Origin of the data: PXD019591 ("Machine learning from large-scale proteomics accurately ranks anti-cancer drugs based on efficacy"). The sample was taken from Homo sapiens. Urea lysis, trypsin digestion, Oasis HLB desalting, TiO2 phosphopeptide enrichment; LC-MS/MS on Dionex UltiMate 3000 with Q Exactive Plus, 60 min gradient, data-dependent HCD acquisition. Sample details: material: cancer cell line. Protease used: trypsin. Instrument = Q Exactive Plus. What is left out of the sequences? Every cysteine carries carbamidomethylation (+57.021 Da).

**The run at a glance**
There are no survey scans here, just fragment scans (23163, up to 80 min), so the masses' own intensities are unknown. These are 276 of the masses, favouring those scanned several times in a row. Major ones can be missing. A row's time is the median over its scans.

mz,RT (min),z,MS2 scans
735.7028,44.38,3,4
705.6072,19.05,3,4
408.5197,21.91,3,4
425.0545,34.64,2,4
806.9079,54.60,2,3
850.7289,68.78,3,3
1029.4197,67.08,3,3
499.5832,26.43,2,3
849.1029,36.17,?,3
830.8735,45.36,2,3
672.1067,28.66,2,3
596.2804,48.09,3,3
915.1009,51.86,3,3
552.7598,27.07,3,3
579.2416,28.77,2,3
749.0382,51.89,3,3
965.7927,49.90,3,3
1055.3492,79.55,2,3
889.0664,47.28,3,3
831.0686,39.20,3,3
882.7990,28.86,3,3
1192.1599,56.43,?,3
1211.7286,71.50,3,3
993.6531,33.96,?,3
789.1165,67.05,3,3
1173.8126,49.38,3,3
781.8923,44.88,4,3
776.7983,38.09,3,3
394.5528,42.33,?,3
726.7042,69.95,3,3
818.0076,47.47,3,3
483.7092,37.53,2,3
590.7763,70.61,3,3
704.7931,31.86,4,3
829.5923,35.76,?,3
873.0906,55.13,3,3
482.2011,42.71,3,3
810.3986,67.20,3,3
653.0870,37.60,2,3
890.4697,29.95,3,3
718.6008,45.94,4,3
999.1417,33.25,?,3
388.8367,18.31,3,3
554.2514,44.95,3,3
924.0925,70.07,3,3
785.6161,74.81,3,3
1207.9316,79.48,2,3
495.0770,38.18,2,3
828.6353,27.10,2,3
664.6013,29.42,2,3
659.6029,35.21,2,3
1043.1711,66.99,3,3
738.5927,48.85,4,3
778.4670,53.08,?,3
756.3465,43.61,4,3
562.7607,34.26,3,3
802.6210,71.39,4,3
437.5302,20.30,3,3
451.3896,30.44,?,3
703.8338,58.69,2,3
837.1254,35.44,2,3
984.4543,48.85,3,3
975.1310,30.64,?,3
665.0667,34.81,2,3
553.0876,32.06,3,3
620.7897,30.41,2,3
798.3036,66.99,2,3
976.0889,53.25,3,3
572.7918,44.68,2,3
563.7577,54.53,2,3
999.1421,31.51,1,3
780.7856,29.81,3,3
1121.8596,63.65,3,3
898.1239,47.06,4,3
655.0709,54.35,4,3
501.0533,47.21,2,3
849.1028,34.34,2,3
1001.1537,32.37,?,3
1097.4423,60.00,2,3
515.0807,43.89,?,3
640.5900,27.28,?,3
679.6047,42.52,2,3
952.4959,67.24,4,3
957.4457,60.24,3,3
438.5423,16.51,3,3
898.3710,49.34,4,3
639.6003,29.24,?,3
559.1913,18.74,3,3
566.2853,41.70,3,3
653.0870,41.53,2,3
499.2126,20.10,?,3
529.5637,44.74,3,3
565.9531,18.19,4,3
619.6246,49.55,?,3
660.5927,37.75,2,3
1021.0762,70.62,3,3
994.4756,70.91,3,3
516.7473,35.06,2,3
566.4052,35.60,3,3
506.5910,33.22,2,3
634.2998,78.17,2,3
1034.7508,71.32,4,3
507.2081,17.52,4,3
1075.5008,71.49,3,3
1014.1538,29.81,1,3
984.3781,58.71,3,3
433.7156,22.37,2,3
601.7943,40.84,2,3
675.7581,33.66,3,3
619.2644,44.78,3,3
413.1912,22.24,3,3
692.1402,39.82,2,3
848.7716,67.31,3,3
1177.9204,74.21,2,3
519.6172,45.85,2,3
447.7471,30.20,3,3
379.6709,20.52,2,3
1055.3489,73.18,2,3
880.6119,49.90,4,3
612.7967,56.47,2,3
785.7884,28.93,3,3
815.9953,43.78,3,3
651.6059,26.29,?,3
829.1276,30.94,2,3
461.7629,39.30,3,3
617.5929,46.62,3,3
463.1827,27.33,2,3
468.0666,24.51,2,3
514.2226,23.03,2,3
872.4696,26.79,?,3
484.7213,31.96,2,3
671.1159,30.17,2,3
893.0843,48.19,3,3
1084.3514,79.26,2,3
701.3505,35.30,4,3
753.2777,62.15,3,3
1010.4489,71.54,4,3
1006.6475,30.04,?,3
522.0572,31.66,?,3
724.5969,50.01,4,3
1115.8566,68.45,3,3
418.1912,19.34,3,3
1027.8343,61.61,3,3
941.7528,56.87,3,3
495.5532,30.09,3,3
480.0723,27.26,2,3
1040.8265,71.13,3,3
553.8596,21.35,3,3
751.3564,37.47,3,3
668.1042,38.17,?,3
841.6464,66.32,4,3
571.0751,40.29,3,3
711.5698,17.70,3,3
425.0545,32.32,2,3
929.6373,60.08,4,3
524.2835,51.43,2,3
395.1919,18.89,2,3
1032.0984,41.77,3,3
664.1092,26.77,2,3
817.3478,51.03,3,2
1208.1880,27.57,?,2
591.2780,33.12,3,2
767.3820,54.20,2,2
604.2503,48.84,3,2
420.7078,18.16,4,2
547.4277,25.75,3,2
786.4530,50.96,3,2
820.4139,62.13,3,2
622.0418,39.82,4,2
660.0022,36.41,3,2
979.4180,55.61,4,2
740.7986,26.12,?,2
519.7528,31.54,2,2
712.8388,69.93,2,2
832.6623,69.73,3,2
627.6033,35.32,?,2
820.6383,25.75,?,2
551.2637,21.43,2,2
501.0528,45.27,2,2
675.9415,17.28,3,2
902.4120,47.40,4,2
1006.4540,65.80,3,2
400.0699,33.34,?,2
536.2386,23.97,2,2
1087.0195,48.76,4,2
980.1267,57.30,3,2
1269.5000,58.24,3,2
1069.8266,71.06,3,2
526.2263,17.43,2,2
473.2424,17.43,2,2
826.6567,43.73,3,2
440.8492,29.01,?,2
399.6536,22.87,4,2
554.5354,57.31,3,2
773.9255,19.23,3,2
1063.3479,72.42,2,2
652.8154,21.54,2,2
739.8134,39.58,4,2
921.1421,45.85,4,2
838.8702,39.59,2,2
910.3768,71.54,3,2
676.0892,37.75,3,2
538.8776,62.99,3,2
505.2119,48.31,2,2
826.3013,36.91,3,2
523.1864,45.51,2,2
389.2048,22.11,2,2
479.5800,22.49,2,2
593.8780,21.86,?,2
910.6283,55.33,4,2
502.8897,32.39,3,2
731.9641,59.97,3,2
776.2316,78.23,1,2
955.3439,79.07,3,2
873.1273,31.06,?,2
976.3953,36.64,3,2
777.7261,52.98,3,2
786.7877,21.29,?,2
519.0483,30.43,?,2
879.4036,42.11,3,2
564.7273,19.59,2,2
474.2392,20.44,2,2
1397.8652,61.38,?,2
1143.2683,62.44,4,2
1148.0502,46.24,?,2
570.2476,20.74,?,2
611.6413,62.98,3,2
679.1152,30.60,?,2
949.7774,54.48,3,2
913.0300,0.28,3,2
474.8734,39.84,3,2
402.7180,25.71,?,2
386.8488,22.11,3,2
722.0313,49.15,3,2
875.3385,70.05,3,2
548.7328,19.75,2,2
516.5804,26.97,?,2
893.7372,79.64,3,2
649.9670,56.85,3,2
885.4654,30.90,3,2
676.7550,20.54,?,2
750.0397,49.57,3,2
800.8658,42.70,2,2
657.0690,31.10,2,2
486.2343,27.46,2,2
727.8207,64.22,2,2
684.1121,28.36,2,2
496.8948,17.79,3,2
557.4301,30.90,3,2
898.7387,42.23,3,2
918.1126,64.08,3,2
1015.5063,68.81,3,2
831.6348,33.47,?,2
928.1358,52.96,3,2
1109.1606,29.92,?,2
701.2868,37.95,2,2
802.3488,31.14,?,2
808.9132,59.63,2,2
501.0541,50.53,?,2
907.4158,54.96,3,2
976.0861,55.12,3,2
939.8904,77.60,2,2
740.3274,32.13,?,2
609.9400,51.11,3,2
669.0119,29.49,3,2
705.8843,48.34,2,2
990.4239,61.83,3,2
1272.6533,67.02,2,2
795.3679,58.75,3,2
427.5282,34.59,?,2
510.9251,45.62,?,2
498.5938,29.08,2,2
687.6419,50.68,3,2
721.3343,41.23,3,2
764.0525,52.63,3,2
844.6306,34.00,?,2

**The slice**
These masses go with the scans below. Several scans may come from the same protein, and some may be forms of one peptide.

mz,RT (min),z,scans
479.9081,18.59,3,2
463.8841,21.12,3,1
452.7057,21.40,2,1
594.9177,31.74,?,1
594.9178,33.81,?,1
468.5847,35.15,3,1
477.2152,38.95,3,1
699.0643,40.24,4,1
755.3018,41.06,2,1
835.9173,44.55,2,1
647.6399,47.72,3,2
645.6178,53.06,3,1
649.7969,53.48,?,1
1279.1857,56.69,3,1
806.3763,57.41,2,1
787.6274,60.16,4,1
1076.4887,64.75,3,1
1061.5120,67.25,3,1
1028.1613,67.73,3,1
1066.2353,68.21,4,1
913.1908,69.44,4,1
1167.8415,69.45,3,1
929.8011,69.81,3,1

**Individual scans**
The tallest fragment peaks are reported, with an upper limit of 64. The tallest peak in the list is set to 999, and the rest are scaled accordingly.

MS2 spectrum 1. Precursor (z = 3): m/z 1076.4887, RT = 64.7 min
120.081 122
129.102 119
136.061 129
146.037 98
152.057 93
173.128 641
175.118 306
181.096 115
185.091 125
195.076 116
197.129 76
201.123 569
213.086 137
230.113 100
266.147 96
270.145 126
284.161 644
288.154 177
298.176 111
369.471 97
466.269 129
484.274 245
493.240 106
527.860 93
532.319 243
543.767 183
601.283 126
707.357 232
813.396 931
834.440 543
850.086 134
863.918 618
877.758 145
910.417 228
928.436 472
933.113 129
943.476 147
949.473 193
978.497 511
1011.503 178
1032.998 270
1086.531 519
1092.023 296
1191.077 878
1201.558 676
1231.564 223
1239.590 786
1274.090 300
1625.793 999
What each peak is: 175.118: y1 +R, 532.319: y4 +PLF, 834.440: y7 +NTS, 949.473: y8 +D, 1086.531: y9 +H, 543.767: y9^2+, 1201.558: y10 +D, 601.283: y10^2+, 707.357: y12^2+ +LV, 1625.793: y14 +PD, 813.396: y14^2+, 863.918: y15^2+ +T, 928.436: y16^2+ +E, 1231.564: y21^2+, 201.123: b2 +TV, 288.154: b3 +S, 1032.998: y18-H2O^2+, 270.145: b3-H2O, 484.274: b5-H3PO4, 173.128: a2, 185.091: int(PS), 213.086: int(PD), 298.176: int(SPL), 120.081: immonium F
Best candidate: TVSLT(+79.97)PSPTT(+79.97)QVETPDLVDHDNTSPLFR
ID confidence: very low
Also possible: TVSLT(+79.97)PSPT(+79.97)TQVETPDLVDHDNTSPLFR [very low]; TVSLT(+79.97)PS(+79.97)PTTQVETPDLVDHDNTSPLFR [very low]; TVSLTPS(+79.97)PTT(+79.97)QVETPDLVDHDNTSPLFR [very low]
Same sequence; the site is what is uncertain.
From: Tyrosine-protein phosphatase non-receptor type 12 (PTPN12, Q05209), if the peptide is right

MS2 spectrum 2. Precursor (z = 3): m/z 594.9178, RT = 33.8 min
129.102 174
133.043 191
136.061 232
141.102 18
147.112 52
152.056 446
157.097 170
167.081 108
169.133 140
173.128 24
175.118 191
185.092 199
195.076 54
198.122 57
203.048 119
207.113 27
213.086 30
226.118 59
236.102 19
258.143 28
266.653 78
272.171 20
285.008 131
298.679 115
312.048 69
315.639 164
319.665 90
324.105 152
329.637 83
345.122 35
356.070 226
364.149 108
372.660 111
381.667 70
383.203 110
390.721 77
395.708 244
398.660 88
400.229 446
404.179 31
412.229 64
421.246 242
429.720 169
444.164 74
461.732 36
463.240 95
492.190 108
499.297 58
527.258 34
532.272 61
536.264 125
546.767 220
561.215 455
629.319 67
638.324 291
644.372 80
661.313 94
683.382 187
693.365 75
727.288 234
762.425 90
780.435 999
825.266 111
What each peak is: 175.118: y1 +R, 400.229: y3 +PQ, 499.297: y4 +V, 298.679: y5^2+ +P, 683.382: y6 +S, 780.435: y7 +P, 390.721: y7^2+, 324.105: b2 +RS(+79.97), 492.190: b4 +PA, 383.203: y3-NH3, 762.425: y7-H2O, 461.732: y8-H2O^2+, 561.215: b5-H3PO4, 329.637: b6-H3PO4^2+, 825.266: b7-H2O, 345.122: int(PSC), 133.043: immonium C(cam)
Best candidate: RS(+79.97)PAS(+79.97)PSCPSPVPQR
ID confidence: high
From: TANK-binding kinase 1-binding protein 1 (TBKBP1, A7MCY6)

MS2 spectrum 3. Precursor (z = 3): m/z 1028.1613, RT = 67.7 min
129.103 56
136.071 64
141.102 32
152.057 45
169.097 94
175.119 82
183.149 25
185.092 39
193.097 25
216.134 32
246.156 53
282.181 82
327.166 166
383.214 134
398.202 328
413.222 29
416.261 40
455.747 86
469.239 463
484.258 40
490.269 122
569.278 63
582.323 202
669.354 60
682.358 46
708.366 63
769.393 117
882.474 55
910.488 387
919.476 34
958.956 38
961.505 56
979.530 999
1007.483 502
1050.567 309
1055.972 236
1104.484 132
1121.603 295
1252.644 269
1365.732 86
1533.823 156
What each peak is: 175.119: y1 +R, 383.214: y3 +AH, 569.278: y5 +AD, 682.358: y6 +L, 769.393: y7 +S, 882.474: y8 +L, 979.530: y9 +P, 490.269: y9^2+, 1050.567: y10 +A, 1121.603: y11 +A, 1252.644: y12 +M, 1365.732: y13 +L, 1533.823: y15 +PA, 216.134: b2 +SK, 582.323: b6-H3PO4, 669.354: b7-H3PO4, 141.102: int(PA-CO), 169.097: int(PA), 185.092: int(PS), 282.181: int(PAL), 413.222: int(PALM), 484.258: int(PALMA)
Best candidate: SKSLS(+79.97)PSLLGY(+79.97)QQPALMAAPLSLADAHR
ID confidence: low
Also possible: SKS(+79.97)LSPSLLGY(+79.97)QQPALMAAPLSLADAHR [very low]; SKSLSPS(+79.97)LLGY(+79.97)QQPALMAAPLSLADAHR [very low]; SKSLS(+79.97)PS(+79.97)LLGYQQPALMAAPLSLADAHR [very low]
Same sequence; the site is what is uncertain.
From: Nuclear factor of activated T-cells, cytoplasmic 2 (NFATC2, Q13469)

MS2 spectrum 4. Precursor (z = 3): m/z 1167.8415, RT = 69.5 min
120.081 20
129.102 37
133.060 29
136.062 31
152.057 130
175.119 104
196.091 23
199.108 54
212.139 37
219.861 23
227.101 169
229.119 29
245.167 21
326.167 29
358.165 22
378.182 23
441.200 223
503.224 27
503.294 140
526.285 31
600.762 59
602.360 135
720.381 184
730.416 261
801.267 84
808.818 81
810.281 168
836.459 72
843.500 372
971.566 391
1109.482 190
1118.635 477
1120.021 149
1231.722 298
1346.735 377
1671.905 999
What each peak is: 175.119: y1 +R, 503.294: y4 +NTL, 602.360: y5 +V, 730.416: y6 +Q, 843.500: y7 +L, 971.566: y8 +Q, 1118.635: y9 +F, 1231.722: y10 +L, 1346.735: y11 +D, 1671.905: y14 +PEV, 836.459: y14^2+, 212.139: b2-H2O, 810.281: b15-H3PO4^2+, 199.108: int(PE-CO), 227.101: int(PE), 229.119: int(DI), 441.200: int(PEVD), 120.081: immonium F
Best candidate: KTS(+79.97)DDGGDS(+79.97)PEHDTDIPEVDLFQLQVNTLR
ID confidence: low
Also possible: KT(+79.97)SDDGGDS(+79.97)PEHDTDIPEVDLFQLQVNTLR [very low]; KTSDDGGDS(+79.97)PEHDT(+79.97)DIPEVDLFQLQVNTLR [very low]; KTS(+79.97)DDGGDSPEHDT(+79.97)DIPEVDLFQLQVNTLR [very low]
Same sequence; the site is what is uncertain.
From: Histone deacetylase complex subunit SAP30L (SAP30L, Q9HAJ7), if the peptide is right

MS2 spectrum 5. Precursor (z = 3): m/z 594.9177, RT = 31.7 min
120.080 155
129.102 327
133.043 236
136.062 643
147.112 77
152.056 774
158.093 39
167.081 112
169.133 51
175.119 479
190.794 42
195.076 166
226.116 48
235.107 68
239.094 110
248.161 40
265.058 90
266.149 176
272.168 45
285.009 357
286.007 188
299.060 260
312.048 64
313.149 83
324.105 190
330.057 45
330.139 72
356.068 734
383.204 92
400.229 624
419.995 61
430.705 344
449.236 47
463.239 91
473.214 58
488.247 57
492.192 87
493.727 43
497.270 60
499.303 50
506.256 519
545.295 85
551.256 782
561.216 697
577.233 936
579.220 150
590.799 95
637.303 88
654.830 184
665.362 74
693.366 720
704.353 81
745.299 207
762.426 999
Same precursor as scan 2, but 2 min earlier. A modification may sit on another residue here, which would move the fragments between the two sites. Shared peaks include scan 2's b2, b4, y1, y3 and y4.
What each peak is: 175.119: y1 +R, 400.229: y3 +PQ, 499.303: y4 +V, 430.705: y7^2+ +PS(+79.97)P, 324.105: b2 +RS(+79.97), 492.192: b4 +PA, 579.220: b5 +S, 158.093: y1-NH3, 383.204: y3-NH3, 665.362: y6-H3PO4, 762.426: y7-H3PO4, 561.216: b5-H2O, 745.299: b7-H2O, 133.043: immonium C(cam)
Best candidate: RS(+79.97)PASPSCPS(+79.97)PVPQR
ID confidence: fairly high
From: TANK-binding kinase 1-binding protein 1 (TBKBP1, A7MCY6)

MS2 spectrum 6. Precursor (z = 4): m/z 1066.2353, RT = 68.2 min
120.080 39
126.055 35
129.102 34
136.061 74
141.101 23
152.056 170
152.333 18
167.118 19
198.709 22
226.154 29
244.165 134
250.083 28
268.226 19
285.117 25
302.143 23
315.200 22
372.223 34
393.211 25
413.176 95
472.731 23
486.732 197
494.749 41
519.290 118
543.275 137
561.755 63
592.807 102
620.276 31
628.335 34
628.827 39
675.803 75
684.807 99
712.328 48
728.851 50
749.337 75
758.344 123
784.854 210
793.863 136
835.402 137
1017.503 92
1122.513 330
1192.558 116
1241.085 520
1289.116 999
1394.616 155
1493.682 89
What each peak is: 244.165: y2 +PK, 315.200: y3 +A, 372.223: y4 +G, 519.290: y5 +F, 749.337: y7 +DD, 1122.513: y10 +PFE, 561.755: y10^2+, 1394.616: y13 +ASN, 1493.682: y14 +V, 1192.558: y22^2+, 1241.085: y23^2+ +P, 129.102: y1-H2O, 226.154: y2-H2O, 285.117: b3-H2O, 413.176: b4-H2O, 684.807: b13-H3PO4^2+, 758.344: b14-H3PO4^2+, 793.863: b15-H3PO4^2+, 393.211: int(PPPT), 120.080: immonium F
Best candidate: SNTQGPAYS(+79.97)HLTEFAPPPTPMVDHLVASNPFEDDFGAPK
ID confidence: very low
Also possible: SNT(+79.97)QGPAYSHLTEFAPPPTPMVDHLVASNPFEDDFGAPK [very low]; S(+79.97)NTQGPAYSHLTEFAPPPTPMVDHLVASNPFEDDFGAPK [very low]; SNTQGPAYSHLT(+79.97)EFAPPPTPMVDHLVASNPFEDDFGAPK [very low]
Same sequence; the site is what is uncertain.
From: Pygopus homolog 2 (PYGO2, Q9BRQ0)

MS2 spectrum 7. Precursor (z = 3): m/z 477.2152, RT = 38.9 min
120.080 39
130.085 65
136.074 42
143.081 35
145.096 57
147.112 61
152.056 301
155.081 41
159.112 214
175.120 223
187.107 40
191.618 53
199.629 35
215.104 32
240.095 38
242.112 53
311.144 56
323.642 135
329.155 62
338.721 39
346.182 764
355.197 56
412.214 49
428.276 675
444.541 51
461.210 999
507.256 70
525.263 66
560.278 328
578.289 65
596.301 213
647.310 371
What each peak is: 175.120: y1 +R, 346.182: y3 +GN, 461.210: y4 +D, 560.278: y5 +V, 647.310: y6 +S, 329.155: y3-NH3, 155.081: b2-H3PO4, 242.112: b3-H3PO4, 355.197: b4-H3PO4, 143.081: int(AA), 159.112: int(SV-CO), 187.107: int(SV), 215.104: int(VD)
Best candidate: T(+79.97)ASLTSAASVDGNR
ID confidence: low
Also possible: TASLTS(+79.97)AASVDGNR [very low]; TAS(+79.97)LTSAASVDGNR [very low]; TASLT(+79.97)SAASVDGNR [very low]
Same sequence; the site is what is uncertain.
From: Protein NDRG2 (NDRG2, Q9UN36)

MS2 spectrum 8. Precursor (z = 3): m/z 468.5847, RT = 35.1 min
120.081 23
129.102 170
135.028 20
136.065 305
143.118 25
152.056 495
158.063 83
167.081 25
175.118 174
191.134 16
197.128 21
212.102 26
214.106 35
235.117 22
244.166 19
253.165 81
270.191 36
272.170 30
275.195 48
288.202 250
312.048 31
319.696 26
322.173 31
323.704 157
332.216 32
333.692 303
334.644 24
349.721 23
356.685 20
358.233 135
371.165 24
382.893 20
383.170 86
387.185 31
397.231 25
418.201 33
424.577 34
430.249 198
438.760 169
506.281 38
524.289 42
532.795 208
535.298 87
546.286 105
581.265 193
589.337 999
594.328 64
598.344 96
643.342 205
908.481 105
What each peak is: 175.118: y1 +R, 288.202: y2 +I, 546.286: y4 +EE, 643.342: y5 +P, 322.173: y5^2+, 270.191: y2-H2O, 356.685: y6-H3PO4^2+, 908.481: y8-H3PO4, 532.795: y9-H3PO4^2+, 589.337: y10-H3PO4^2+, 191.134: b3-NH3^2+, 332.216: b6-H3PO4^2+
Best candidate: KLRPVS(+79.97)PEEIR
ID confidence: high
From: Protein spire homolog 1 (SPIRE1, Q08AE8)

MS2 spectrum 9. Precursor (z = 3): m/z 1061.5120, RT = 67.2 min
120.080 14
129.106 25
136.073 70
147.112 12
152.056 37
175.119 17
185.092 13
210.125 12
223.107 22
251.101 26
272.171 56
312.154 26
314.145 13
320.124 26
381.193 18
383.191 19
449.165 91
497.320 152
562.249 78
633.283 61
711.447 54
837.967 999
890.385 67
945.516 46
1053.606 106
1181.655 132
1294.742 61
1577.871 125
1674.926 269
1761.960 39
What each peak is: 175.119: y1 +R, 272.171: y2 +P, 497.320: y4 +PK, 711.447: y6 +TL, 1053.606: y10, 1181.655: y11 +Q, 1294.742: y12 +L, 1577.871: y14 +PW, 1674.926: y15 +P, 837.967: y15^2+, 1761.960: y16 +S, 945.516: y18^2+ +GA, 251.101: b2 +SY, 320.124: b3-H3PO4, 449.165: b4-H3PO4, 562.249: b5-H3PO4, 633.283: b6-H3PO4, 890.385: b9-H3PO4, 223.107: a2, 185.092: int(SP), 381.193: int(PPW), 136.073: immonium Y
Best candidate: SYS(+79.97)ELAEGAAYAGASPPWLQAEAATLPKPR
ID confidence: fairly high
Also possible: S(+79.97)YSELAEGAAYAGASPPWLQAEAATLPKPR [very low]
Same sequence; the site is what is uncertain.
From: TANK-binding kinase 1-binding protein 1 (TBKBP1, A7MCY6)

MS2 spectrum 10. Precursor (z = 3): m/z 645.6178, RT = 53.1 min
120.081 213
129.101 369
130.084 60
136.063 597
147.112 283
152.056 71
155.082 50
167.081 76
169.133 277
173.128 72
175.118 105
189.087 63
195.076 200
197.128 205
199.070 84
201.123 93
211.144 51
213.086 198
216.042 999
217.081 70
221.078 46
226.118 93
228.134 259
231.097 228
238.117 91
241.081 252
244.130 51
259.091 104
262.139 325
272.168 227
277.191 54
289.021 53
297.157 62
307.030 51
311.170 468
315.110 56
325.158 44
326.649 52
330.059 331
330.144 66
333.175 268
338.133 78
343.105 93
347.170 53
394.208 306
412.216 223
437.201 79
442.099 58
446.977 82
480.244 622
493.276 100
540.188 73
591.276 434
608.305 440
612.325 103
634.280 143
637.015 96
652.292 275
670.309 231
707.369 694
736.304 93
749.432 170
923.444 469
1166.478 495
What each peak is: 147.112: y1 +K, 262.139: y2 +D, 333.175: y3 +A, 480.244: y4 +F, 608.305: y5 +Q, 707.369: y6 +V, 923.444: y8 +SE, 1166.478: y9 +Y(+79.97), 259.091: b2 +EE, 670.309: b6, 129.101: y1-H2O, 130.084: y1-NH3, 244.130: y2-H2O, 591.276: y5-NH3, 241.081: b2-H2O, 338.133: b3-H2O, 437.201: b4-H2O, 652.292: b6-H2O, 231.097: a2, 169.133: int(PV-CO), 173.128: int(TV-CO), 189.087: int(SE-CO), 197.128: int(PV), 199.070: int(SE-H2O), 201.123: int(TV), 217.081: int(SE), 228.134: int(VQ), 311.170: int(PVN), 315.110: int(VY(+79.97)-CO), 343.105: int(VY(+79.97)), 347.170: int(QFA), 412.216: int(PVNT), 120.081: immonium F, 216.042: immonium Y(ph)
Best candidate: EEPVNTVY(+79.97)SEVQFADK
ID confidence: high
From: SLAM family member 5 (CD84, Q9UIB8)

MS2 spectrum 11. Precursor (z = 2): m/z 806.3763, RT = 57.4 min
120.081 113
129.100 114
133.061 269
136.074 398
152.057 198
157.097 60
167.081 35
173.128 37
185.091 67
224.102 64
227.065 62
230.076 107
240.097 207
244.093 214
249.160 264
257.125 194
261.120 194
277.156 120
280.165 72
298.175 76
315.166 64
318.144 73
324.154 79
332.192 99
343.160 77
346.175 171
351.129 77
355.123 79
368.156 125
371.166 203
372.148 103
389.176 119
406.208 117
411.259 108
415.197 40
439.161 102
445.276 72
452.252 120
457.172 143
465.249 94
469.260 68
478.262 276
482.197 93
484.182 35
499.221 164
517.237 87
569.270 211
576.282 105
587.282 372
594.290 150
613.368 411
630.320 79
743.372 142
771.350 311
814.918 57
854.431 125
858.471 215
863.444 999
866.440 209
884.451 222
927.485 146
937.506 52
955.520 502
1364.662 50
What each peak is: 133.061: y1 +N, 261.120: y2 +Q, 389.176: y3 +Q, 517.237: y4 +Q, 630.320: y5 +I, 927.485: y8 +PTV, 298.175: b3 +LSP, 244.093: y2-NH3, 371.166: y3-H2O, 372.148: y3-NH3, 280.165: b3-H2O, 587.282: b6-H3PO4, 884.451: b9-H3PO4, 173.128: a2, 411.259: int(PTVI), 136.074: immonium Y
Best candidate: LSPGS(+79.97)YPTVIQQQN
ID confidence: fairly high
Also possible: LS(+79.97)PGSYPTVIQQQN [very low]
Same sequence; the site is what is uncertain.
From: Nuclear factor of activated T-cells, cytoplasmic 2 (NFATC2, Q13469)

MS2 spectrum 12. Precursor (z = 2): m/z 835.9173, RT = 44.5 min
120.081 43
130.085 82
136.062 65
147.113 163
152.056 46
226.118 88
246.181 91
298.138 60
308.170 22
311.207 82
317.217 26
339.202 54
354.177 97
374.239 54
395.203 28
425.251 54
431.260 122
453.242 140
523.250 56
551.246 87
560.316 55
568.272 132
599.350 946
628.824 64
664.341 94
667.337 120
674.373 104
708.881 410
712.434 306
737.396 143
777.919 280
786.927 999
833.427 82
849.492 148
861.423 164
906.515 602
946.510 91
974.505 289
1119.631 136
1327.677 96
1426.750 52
What each peak is: 147.113: y1 +K, 246.181: y2 +V, 317.217: y3 +A, 374.239: y4 +G, 431.260: y5 +G, 599.350: y7 +PA, 712.434: y8 +L, 849.492: y9 +H, 425.251: y9^2+, 906.515: y10 +G, 1119.631: y12 +NV, 560.316: y12^2+, 674.373: y14^2+ +LD, 130.085: y1-NH3, 708.881: y15-H3PO4^2+, 737.396: y16-H3PO4^2+, 226.118: b3-H3PO4, 339.202: b4-H3PO4, 568.272: b6-H3PO4, 667.337: b7-H3PO4, 861.423: b9-H3PO4, 974.505: b10-H3PO4, 628.824: b14-H3PO4^2+, 1327.677: b15-H3PO4, 664.341: b15-H3PO4^2+, 1426.750: b16-H3PO4, 786.927: parent-H3PO4^2+, 308.170: int(GHL), 354.177: int(PAGGA), 453.242: int(PAGGAV)
Best candidate: VGS(+79.97)LDNVGHLPAGGAVK
ID confidence: high
From: Microtubule-associated protein 4 (MAP4, P27816)

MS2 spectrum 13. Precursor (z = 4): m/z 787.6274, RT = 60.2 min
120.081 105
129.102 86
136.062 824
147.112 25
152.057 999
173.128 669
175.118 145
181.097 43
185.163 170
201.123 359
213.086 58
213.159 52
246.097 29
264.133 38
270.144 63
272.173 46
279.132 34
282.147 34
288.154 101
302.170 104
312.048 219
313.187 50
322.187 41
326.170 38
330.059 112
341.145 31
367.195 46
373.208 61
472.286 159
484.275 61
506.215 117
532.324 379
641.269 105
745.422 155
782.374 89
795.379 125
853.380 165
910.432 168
What each peak is: 175.118: y1 +R, 322.187: y2 +F, 532.324: y4 +PL, 641.269: y10^2+, 853.380: y14^2+, 201.123: b2 +TV, 288.154: b3 +S, 506.215: y8-H2O^2+, 270.144: b3-H2O, 484.275: b5-H2O, 173.128: a2, 264.133: int(PSP-H2O), 282.147: int(PSP), 302.170: int(SLT), 326.170: int(PDL), 120.081: immonium F
Best candidate: TVSLTPSPTTQVETPDLVDHDNTS(+79.97)PLFR
ID confidence: medium
Also possible: TVSLTPSPTTQVETPDLVDHDNT(+79.97)SPLFR [very low]
Same sequence; the site is what is uncertain.
From: Tyrosine-protein phosphatase non-receptor type 12 (PTPN12, Q05209)

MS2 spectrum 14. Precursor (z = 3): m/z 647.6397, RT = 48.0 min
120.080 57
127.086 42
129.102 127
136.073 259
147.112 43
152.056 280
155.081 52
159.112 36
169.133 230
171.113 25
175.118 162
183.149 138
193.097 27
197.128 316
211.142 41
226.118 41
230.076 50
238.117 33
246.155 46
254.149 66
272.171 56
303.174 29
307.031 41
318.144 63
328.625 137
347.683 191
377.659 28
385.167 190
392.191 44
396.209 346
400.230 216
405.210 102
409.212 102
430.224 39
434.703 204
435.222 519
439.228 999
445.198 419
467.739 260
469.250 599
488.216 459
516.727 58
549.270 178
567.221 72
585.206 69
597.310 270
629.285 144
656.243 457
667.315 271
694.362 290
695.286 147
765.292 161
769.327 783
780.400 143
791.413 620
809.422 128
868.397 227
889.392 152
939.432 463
What each peak is: 175.118: y1 +R, 303.174: y2 +Q, 400.230: y3 +P, 567.221: y4 +S(+79.97), 695.286: y6 +GA, 889.392: y8 +PP, 445.198: y8^2+, 585.206: b5, 656.243: b6 +A, 328.625: b6^2+, 769.327: b7 +L, 385.167: b7^2+, 868.397: b8 +V, 434.703: b8^2+, 939.432: b9 +A, 469.250: y4-H3PO4, 597.310: y6-H3PO4, 694.362: y7-H3PO4, 347.683: y7-H3PO4^2+, 791.413: y8-H3PO4, 396.209: y8-H3PO4^2+, 127.086: int(PG-CO), 155.081: int(PG), 171.113: int(VA), 183.149: int(LP-CO), 211.142: int(LP), 226.118: int(PQ)
Best candidate: HSCAEALVALPPGAS(+79.97)PQR
ID confidence: high
From: Nuclear factor of activated T-cells, cytoplasmic 2 (NFATC2, Q13469)

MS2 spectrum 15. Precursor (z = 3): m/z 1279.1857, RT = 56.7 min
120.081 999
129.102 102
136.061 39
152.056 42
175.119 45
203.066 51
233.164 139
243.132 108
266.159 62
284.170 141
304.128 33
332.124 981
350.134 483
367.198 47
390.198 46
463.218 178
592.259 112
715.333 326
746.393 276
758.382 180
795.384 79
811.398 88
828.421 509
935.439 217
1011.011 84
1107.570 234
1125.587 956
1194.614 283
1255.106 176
What each peak is: 284.170: y2 +HK, 715.333: y6, 828.421: y7 +L, 1125.587: y10 +PSI, 795.384: y14^2+, 203.066: b2 +DS, 350.134: b3 +F, 463.218: b4 +I, 592.259: b5 +E, 129.102: y1-H2O, 266.159: y2-H2O, 811.398: y7-NH3, 1107.570: y10-H2O, 1194.614: y11-H2O, 746.393: y14-H3PO4^2+, 935.439: y17-H3PO4^2+, 332.124: b3-H2O, 243.132: int(IE), 120.081: immonium F
Best candidate: DSFIENS(+79.97)SSNCTSGSSKPNS(+79.97)PS(+79.97)ISPSILSNTEHK
ID confidence: very low
Also possible: DSFIENSS(+79.97)SNCTSGSSKPNS(+79.97)PS(+79.97)ISPSILSNTEHK [very low]; DSFIENS(+79.97)S(+79.97)SNCTSGSSKPNSPSIS(+79.97)PSILSNTEHK [very low]; DSFIENS(+79.97)SSNCTSGSSKPNSPS(+79.97)IS(+79.97)PSILSNTEHK [very low]
Same sequence; the site is what is uncertain.
From: Ataxin-2 (ATXN2, Q99700), if the peptide is right

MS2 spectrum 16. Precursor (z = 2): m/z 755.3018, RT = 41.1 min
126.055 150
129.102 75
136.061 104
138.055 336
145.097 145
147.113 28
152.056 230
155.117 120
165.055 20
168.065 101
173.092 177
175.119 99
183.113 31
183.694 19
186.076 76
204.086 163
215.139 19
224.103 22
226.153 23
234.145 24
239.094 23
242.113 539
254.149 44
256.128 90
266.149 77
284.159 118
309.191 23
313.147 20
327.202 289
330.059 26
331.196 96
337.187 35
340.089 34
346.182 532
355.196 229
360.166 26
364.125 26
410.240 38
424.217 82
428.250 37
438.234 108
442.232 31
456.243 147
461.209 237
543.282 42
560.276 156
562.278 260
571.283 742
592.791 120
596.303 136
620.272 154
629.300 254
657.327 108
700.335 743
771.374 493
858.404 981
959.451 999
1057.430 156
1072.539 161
What each peak is: 175.119: y1 +R, 346.182: y3 +GN, 461.209: y4 +D, 560.276: y5 +V, 1057.430: y10, 173.092: b2 +TA, 340.089: b3 +S(+79.97), 629.300: y6-H3PO4, 700.335: y7-H3PO4, 771.374: y8-H3PO4, 858.404: y9-H3PO4, 959.451: y10-H3PO4, 1072.539: y11-H3PO4, 620.272: y12-H3PO4^2+, 242.113: b3-H3PO4, 355.196: b4-H3PO4, 456.243: b5-H3PO4, 145.097: a2, 215.139: int(LT)
Best candidate: TAS(+79.97)LTSAAS(+79.97)VDGNR
ID confidence: high
From: Protein NDRG2 (NDRG2, Q9UN36)

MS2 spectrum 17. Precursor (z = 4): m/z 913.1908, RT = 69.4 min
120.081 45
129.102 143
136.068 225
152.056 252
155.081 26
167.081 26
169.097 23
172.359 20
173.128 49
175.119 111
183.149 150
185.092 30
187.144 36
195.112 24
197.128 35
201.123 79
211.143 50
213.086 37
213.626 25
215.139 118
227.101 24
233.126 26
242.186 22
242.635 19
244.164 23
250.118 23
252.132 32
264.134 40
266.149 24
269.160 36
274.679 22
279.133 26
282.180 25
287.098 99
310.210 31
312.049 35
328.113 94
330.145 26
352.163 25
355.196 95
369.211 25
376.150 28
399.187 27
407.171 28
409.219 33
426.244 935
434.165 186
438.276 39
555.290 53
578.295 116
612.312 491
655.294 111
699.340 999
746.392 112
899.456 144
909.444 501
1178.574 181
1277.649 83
What each peak is: 175.119: y1 +R, 426.244: y4 +PPG, 213.626: y4^2+, 555.290: y5 +E, 612.312: y6 +G, 699.340: y7 +S, 899.456: y9 +SL, 355.196: b4, 409.219: y4-NH3, 578.295: b7-H3PO4, 909.444: b10-H3PO4, 155.081: int(GP), 167.081: int(SP-H2O), 169.097: int(PA), 173.128: int(SL-CO), 183.149: int(PL-CO), 185.092: int(SP), 195.112: int(PP), 201.123: int(SL), 211.143: int(PL), 213.086: int(PD), 227.101: int(EP), 242.186: int(LK), 252.132: int(PPG), 282.180: int(PLA), 328.113: int(PDD), 369.211: int(SPLA), 376.150: int(YPD), 655.294: int(PDDVLD)
Best candidate: VASPPS(+79.97)GPAYPDDVLDYGLKPYSPLASLSGEPPGR
ID confidence: low
Also possible: VAS(+79.97)PPSGPAYPDDVLDYGLKPYSPLASLSGEPPGR [very low]; VASPPSGPAYPDDVLDYGLKPYS(+79.97)PLASLSGEPPGR [very low]
Same sequence; the site is what is uncertain.
From: Nuclear factor of activated T-cells, cytoplasmic 2 (NFATC2, Q13469), if the peptide is right

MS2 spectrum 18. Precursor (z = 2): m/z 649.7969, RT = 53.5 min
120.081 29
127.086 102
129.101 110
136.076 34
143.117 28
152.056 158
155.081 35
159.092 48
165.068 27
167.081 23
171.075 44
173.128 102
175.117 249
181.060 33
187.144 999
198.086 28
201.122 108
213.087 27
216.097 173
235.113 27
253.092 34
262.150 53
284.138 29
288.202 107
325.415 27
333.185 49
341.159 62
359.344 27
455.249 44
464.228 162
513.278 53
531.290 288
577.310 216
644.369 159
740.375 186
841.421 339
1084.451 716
What each peak is: 175.117: y1 +R, 262.150: y2 +S, 333.185: y3 +A, 464.228: y4 +M, 577.310: y5 +I, 740.375: y6 +Y, 841.421: y7 +T, 1084.451: y8 +Y(+79.97), 187.144: a2, 136.076: immonium Y
Best candidate: TIY(+79.97)TYIMASR
ID confidence: high
From: SLAM family member 5 (CD84, Q9UIB8)

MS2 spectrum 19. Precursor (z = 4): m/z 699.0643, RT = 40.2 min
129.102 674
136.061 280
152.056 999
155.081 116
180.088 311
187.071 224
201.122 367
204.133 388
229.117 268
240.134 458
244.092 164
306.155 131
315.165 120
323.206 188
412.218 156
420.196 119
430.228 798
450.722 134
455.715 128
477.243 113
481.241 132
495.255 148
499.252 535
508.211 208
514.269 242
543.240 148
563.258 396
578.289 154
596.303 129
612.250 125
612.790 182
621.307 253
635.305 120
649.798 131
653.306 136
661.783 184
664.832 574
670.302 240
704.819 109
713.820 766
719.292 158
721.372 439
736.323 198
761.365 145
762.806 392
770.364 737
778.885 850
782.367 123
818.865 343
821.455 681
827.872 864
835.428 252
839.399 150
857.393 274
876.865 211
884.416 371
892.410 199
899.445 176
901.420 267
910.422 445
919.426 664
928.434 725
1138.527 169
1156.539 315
What each peak is: 204.133: y2 +GK, 430.228: y4 +PE, 919.426: y8, 612.250: y10^2+ +HS(+79.97), 661.783: y11^2+ +V, 719.292: y12^2+ +D, 762.806: y13^2+ +S, 876.865: y15^2+ +DL, 315.165: b3 +EKG, 412.218: b4 +P, 857.393: b9, 928.434: b10 +A, 1156.539: b12 +LD, 129.102: y1-H2O, 499.252: y5-H3PO4, 821.455: y8-H3PO4, 901.420: y8-H2O, 563.258: y10-H3PO4^2+, 612.790: y11-H3PO4^2+, 670.302: y12-H3PO4^2+, 713.820: y13-H3PO4^2+, 770.364: y14-H3PO4^2+, 827.872: y15-H3PO4^2+, 884.416: y16-H3PO4^2+, 240.134: b2-H2O, 495.255: b5-H2O, 596.303: b6-H2O, 782.367: b8-H2O, 420.196: b9-H2O^2+, 910.422: b10-H2O, 455.715: b10-H2O^2+, 1138.527: b12-H2O, 155.081: int(GP), 187.071: int(GE), 201.122: int(LS), 229.117: int(LD), 244.092: int(GEG), 323.206: int(PPK), 543.240: int(PTTGEG)
Best candidate: EKGPTTGEGALDLSDVHS(+79.97)PPKS(+79.97)PEGK
ID confidence: high
From: Centrosomal protein 43 (CEP43, O95684)

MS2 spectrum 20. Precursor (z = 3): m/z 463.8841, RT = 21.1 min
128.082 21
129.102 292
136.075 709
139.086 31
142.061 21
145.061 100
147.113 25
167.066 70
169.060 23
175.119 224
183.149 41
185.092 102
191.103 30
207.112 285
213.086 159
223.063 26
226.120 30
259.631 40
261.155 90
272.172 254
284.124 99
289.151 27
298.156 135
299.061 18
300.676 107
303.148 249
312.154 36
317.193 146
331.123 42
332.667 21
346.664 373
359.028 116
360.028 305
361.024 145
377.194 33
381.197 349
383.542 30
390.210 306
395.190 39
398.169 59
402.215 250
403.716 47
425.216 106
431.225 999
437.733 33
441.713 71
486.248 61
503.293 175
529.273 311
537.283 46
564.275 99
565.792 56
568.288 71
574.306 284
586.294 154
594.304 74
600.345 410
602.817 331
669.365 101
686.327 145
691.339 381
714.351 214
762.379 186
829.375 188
What each peak is: 175.119: y1 +R, 390.210: y3 +SQ, 503.293: y4 +L, 600.345: y5 +P, 300.676: y5^2+, 145.061: b2 +SG, 312.154: b6^2+, 669.365: y6-H3PO4, 403.716: y7-H3PO4^2+, 574.306: y10-H3PO4^2+, 602.817: y11-H3PO4^2+, 303.148: b6-H2O^2+, 346.664: b7-H3PO4^2+, 395.190: b8-H3PO4^2+, 431.225: parent-H3PO4^3+
Best candidate: SGGQRHS(+79.97)PLSQR
ID confidence: high
From: TANK-binding kinase 1-binding protein 1 (TBKBP1, A7MCY6)

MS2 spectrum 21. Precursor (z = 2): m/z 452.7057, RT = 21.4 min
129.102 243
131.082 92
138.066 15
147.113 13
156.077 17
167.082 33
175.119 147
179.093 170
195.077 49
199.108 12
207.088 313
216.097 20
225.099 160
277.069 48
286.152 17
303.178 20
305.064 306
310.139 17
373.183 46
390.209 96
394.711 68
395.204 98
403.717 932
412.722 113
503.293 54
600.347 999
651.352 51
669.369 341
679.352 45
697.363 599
Against scan 20, this peptide measures about 485.23 Da lighter. Shared peaks include scan 20's y1, y3, y4 and y5.
What each peak is: 175.119: y1 +R, 303.178: y2 +Q, 390.209: y3 +S, 503.293: y4 +L, 600.347: y5 +P, 305.064: b2 +HS(+79.97), 286.152: y2-NH3, 373.183: y3-NH3, 669.369: y6-H3PO4, 207.088: b2-H3PO4, 277.069: a2, 403.717: parent-H3PO4^2+, 216.097: int(SQ)
Best candidate: HS(+79.97)PLSQR
ID confidence: high
From: TANK-binding kinase 1-binding protein 1 (TBKBP1, A7MCY6)

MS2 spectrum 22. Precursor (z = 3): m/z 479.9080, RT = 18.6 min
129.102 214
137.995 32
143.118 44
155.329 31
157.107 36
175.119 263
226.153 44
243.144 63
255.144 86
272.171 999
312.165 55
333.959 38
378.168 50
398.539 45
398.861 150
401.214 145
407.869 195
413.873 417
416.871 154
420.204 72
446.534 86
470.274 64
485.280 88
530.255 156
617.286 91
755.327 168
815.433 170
What each peak is: 175.119: y1 +R, 272.171: y2 +P, 226.153: b2 +KP, 485.280: b5 +TSA, 243.144: b5^2+, 157.107: y1-H2O, 255.144: y2-NH3
Best candidate: KPTSAKPSSTT(+79.97)PR
ID confidence: low
Also possible: KPTSAKPS(+79.97)STTPR [very low]; KPTSAKPSS(+79.97)TTPR [very low]; KPTSAKPSST(+79.97)TPR [very low]
Same sequence; the site is what is uncertain.
From: Microtubule-associated protein 4 (MAP4, P27816)

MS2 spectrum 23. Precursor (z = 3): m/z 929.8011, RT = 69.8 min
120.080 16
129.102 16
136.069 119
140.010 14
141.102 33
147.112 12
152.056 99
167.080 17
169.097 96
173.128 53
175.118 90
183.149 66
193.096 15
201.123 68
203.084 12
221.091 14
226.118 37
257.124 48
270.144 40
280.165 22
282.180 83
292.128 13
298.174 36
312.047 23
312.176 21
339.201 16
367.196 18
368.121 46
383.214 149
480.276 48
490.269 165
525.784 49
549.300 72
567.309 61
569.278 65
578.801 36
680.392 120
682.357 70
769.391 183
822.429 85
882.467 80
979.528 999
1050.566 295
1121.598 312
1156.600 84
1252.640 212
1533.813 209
What each peak is: 175.118: y1 +R, 312.176: y2 +H, 383.214: y3 +A, 569.278: y5 +AD, 682.357: y6 +L, 769.391: y7 +S, 882.467: y8 +L, 979.528: y9 +P, 490.269: y9^2+, 1050.566: y10 +A, 525.784: y10^2+, 1121.598: y11 +A, 1252.640: y12 +M, 1533.813: y15 +PAL, 201.123: b2 +SL, 368.121: b3 +S(+79.97), 822.429: y16-H2O^2+, 270.144: b3-H3PO4, 367.196: b4-H3PO4, 567.309: b6-H3PO4, 680.392: b7-H3PO4, 1156.600: b11-H3PO4, 173.128: a2, 141.102: int(PA-CO), 169.097: int(PA), 193.096: int(GY-CO), 203.084: int(MA), 221.091: int(GY), 226.118: int(QP), 257.124: int(QQ), 280.165: int(PSL-H2O), 282.180: int(PAL), 292.128: int(YQ), 298.174: int(PSL)
Best candidate: SLS(+79.97)PSLLGYQQPALMAAPLSLADAHR
ID confidence: fairly high
From: Nuclear factor of activated T-cells, cytoplasmic 2 (NFATC2, Q13469)

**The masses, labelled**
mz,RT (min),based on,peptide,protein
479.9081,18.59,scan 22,KPTSAKPSSTT(+79.97)PR (site uncertain),MAP4
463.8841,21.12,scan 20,SGGQRHS(+79.97)PLSQR,TBKBP1
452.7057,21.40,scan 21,HS(+79.97)PLSQR,TBKBP1
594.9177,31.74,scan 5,RS(+79.97)PASPSCPS(+79.97)PVPQR,TBKBP1
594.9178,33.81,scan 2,RS(+79.97)PAS(+79.97)PSCPSPVPQR,TBKBP1
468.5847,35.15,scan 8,KLRPVS(+79.97)PEEIR,SPIRE1
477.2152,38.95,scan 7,T(+79.97)ASLTSAASVDGNR (site uncertain),NDRG2
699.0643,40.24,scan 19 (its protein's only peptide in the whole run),EKGPTTGEGALDLSDVHS(+79.97)PPKS(+79.97)PEGK,CEP43 (rests on one peptide)
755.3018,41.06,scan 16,TAS(+79.97)LTSAAS(+79.97)VDGNR,NDRG2
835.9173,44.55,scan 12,VGS(+79.97)LDNVGHLPAGGAVK,MAP4
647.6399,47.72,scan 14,HSCAEALVALPPGAS(+79.97)PQR,NFATC2
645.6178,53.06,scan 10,EEPVNTVY(+79.97)SEVQFADK,CD84
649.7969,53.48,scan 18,TIY(+79.97)TYIMASR,CD84
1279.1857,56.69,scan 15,DSFIENS(+79.97)SSNCTSGSSKPNS(+79.97)PS(+79.97)ISPSILSNTEHK (only a guess),"ATXN2, if the peptide is right"
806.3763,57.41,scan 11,LSPGS(+79.97)YPTVIQQQN (site uncertain),NFATC2
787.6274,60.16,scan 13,TVSLTPSPTTQVETPDLVDHDNTS(+79.97)PLFR (site uncertain),PTPN12
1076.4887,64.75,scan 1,TVSLT(+79.97)PSPTT(+79.97)QVETPDLVDHDNTSPLFR (only a guess),"PTPN12, if the peptide is right"
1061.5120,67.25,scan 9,SYS(+79.97)ELAEGAAYAGASPPWLQAEAATLPKPR (site uncertain),TBKBP1
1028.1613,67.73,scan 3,SKSLS(+79.97)PSLLGY(+79.97)QQPALMAAPLSLADAHR (site uncertain),NFATC2
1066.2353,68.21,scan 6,SNTQGPAYS(+79.97)HLTEFAPPPTPMVDHLVASNPFEDDFGAPK (site uncertain),PYGO2
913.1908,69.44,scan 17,VASPPS(+79.97)GPAYPDDVLDYGLKPYSPLASLSGEPPGR (only a guess),"NFATC2, if the peptide is right"
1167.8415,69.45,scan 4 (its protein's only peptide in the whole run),KTS(+79.97)DDGGDS(+79.97)PEHDTDIPEVDLFQLQVNTLR (only a guess),"SAP30L, if the peptide is right (rests on one peptide)"
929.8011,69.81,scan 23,SLS(+79.97)PSLLGYQQPALMAAPLSLADAHR,NFATC2

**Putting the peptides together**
- Scans 2, 5, 9, 20 and 21: 4 peptides of TANK-binding kinase 1-binding protein 1 (TBKBP1, A7MCY6). These scans cover residues 329-340, 384-398 and 461-490 of its 615 residues.
- Scans 3, 11, 14 and 23: 4 peptides of Nuclear factor of activated T-cells, cytoplasmic 2 (NFATC2, Q13469). These scans cover residues 254-271, 755-782 and 855-868 of its 925 residues. Scan 17 may belong here too.
- Scans 10 and 18: 2 peptides of SLAM family member 5 (CD84, Q9UIB8). These scans cover residues 277-286 and 309-324 of its 345 residues.
- Scans 12 and 22: 2 peptides of Microtubule-associated protein 4 (MAP4, P27816). These scans cover residues 907-919 and 1071-1087 of its 1152 residues.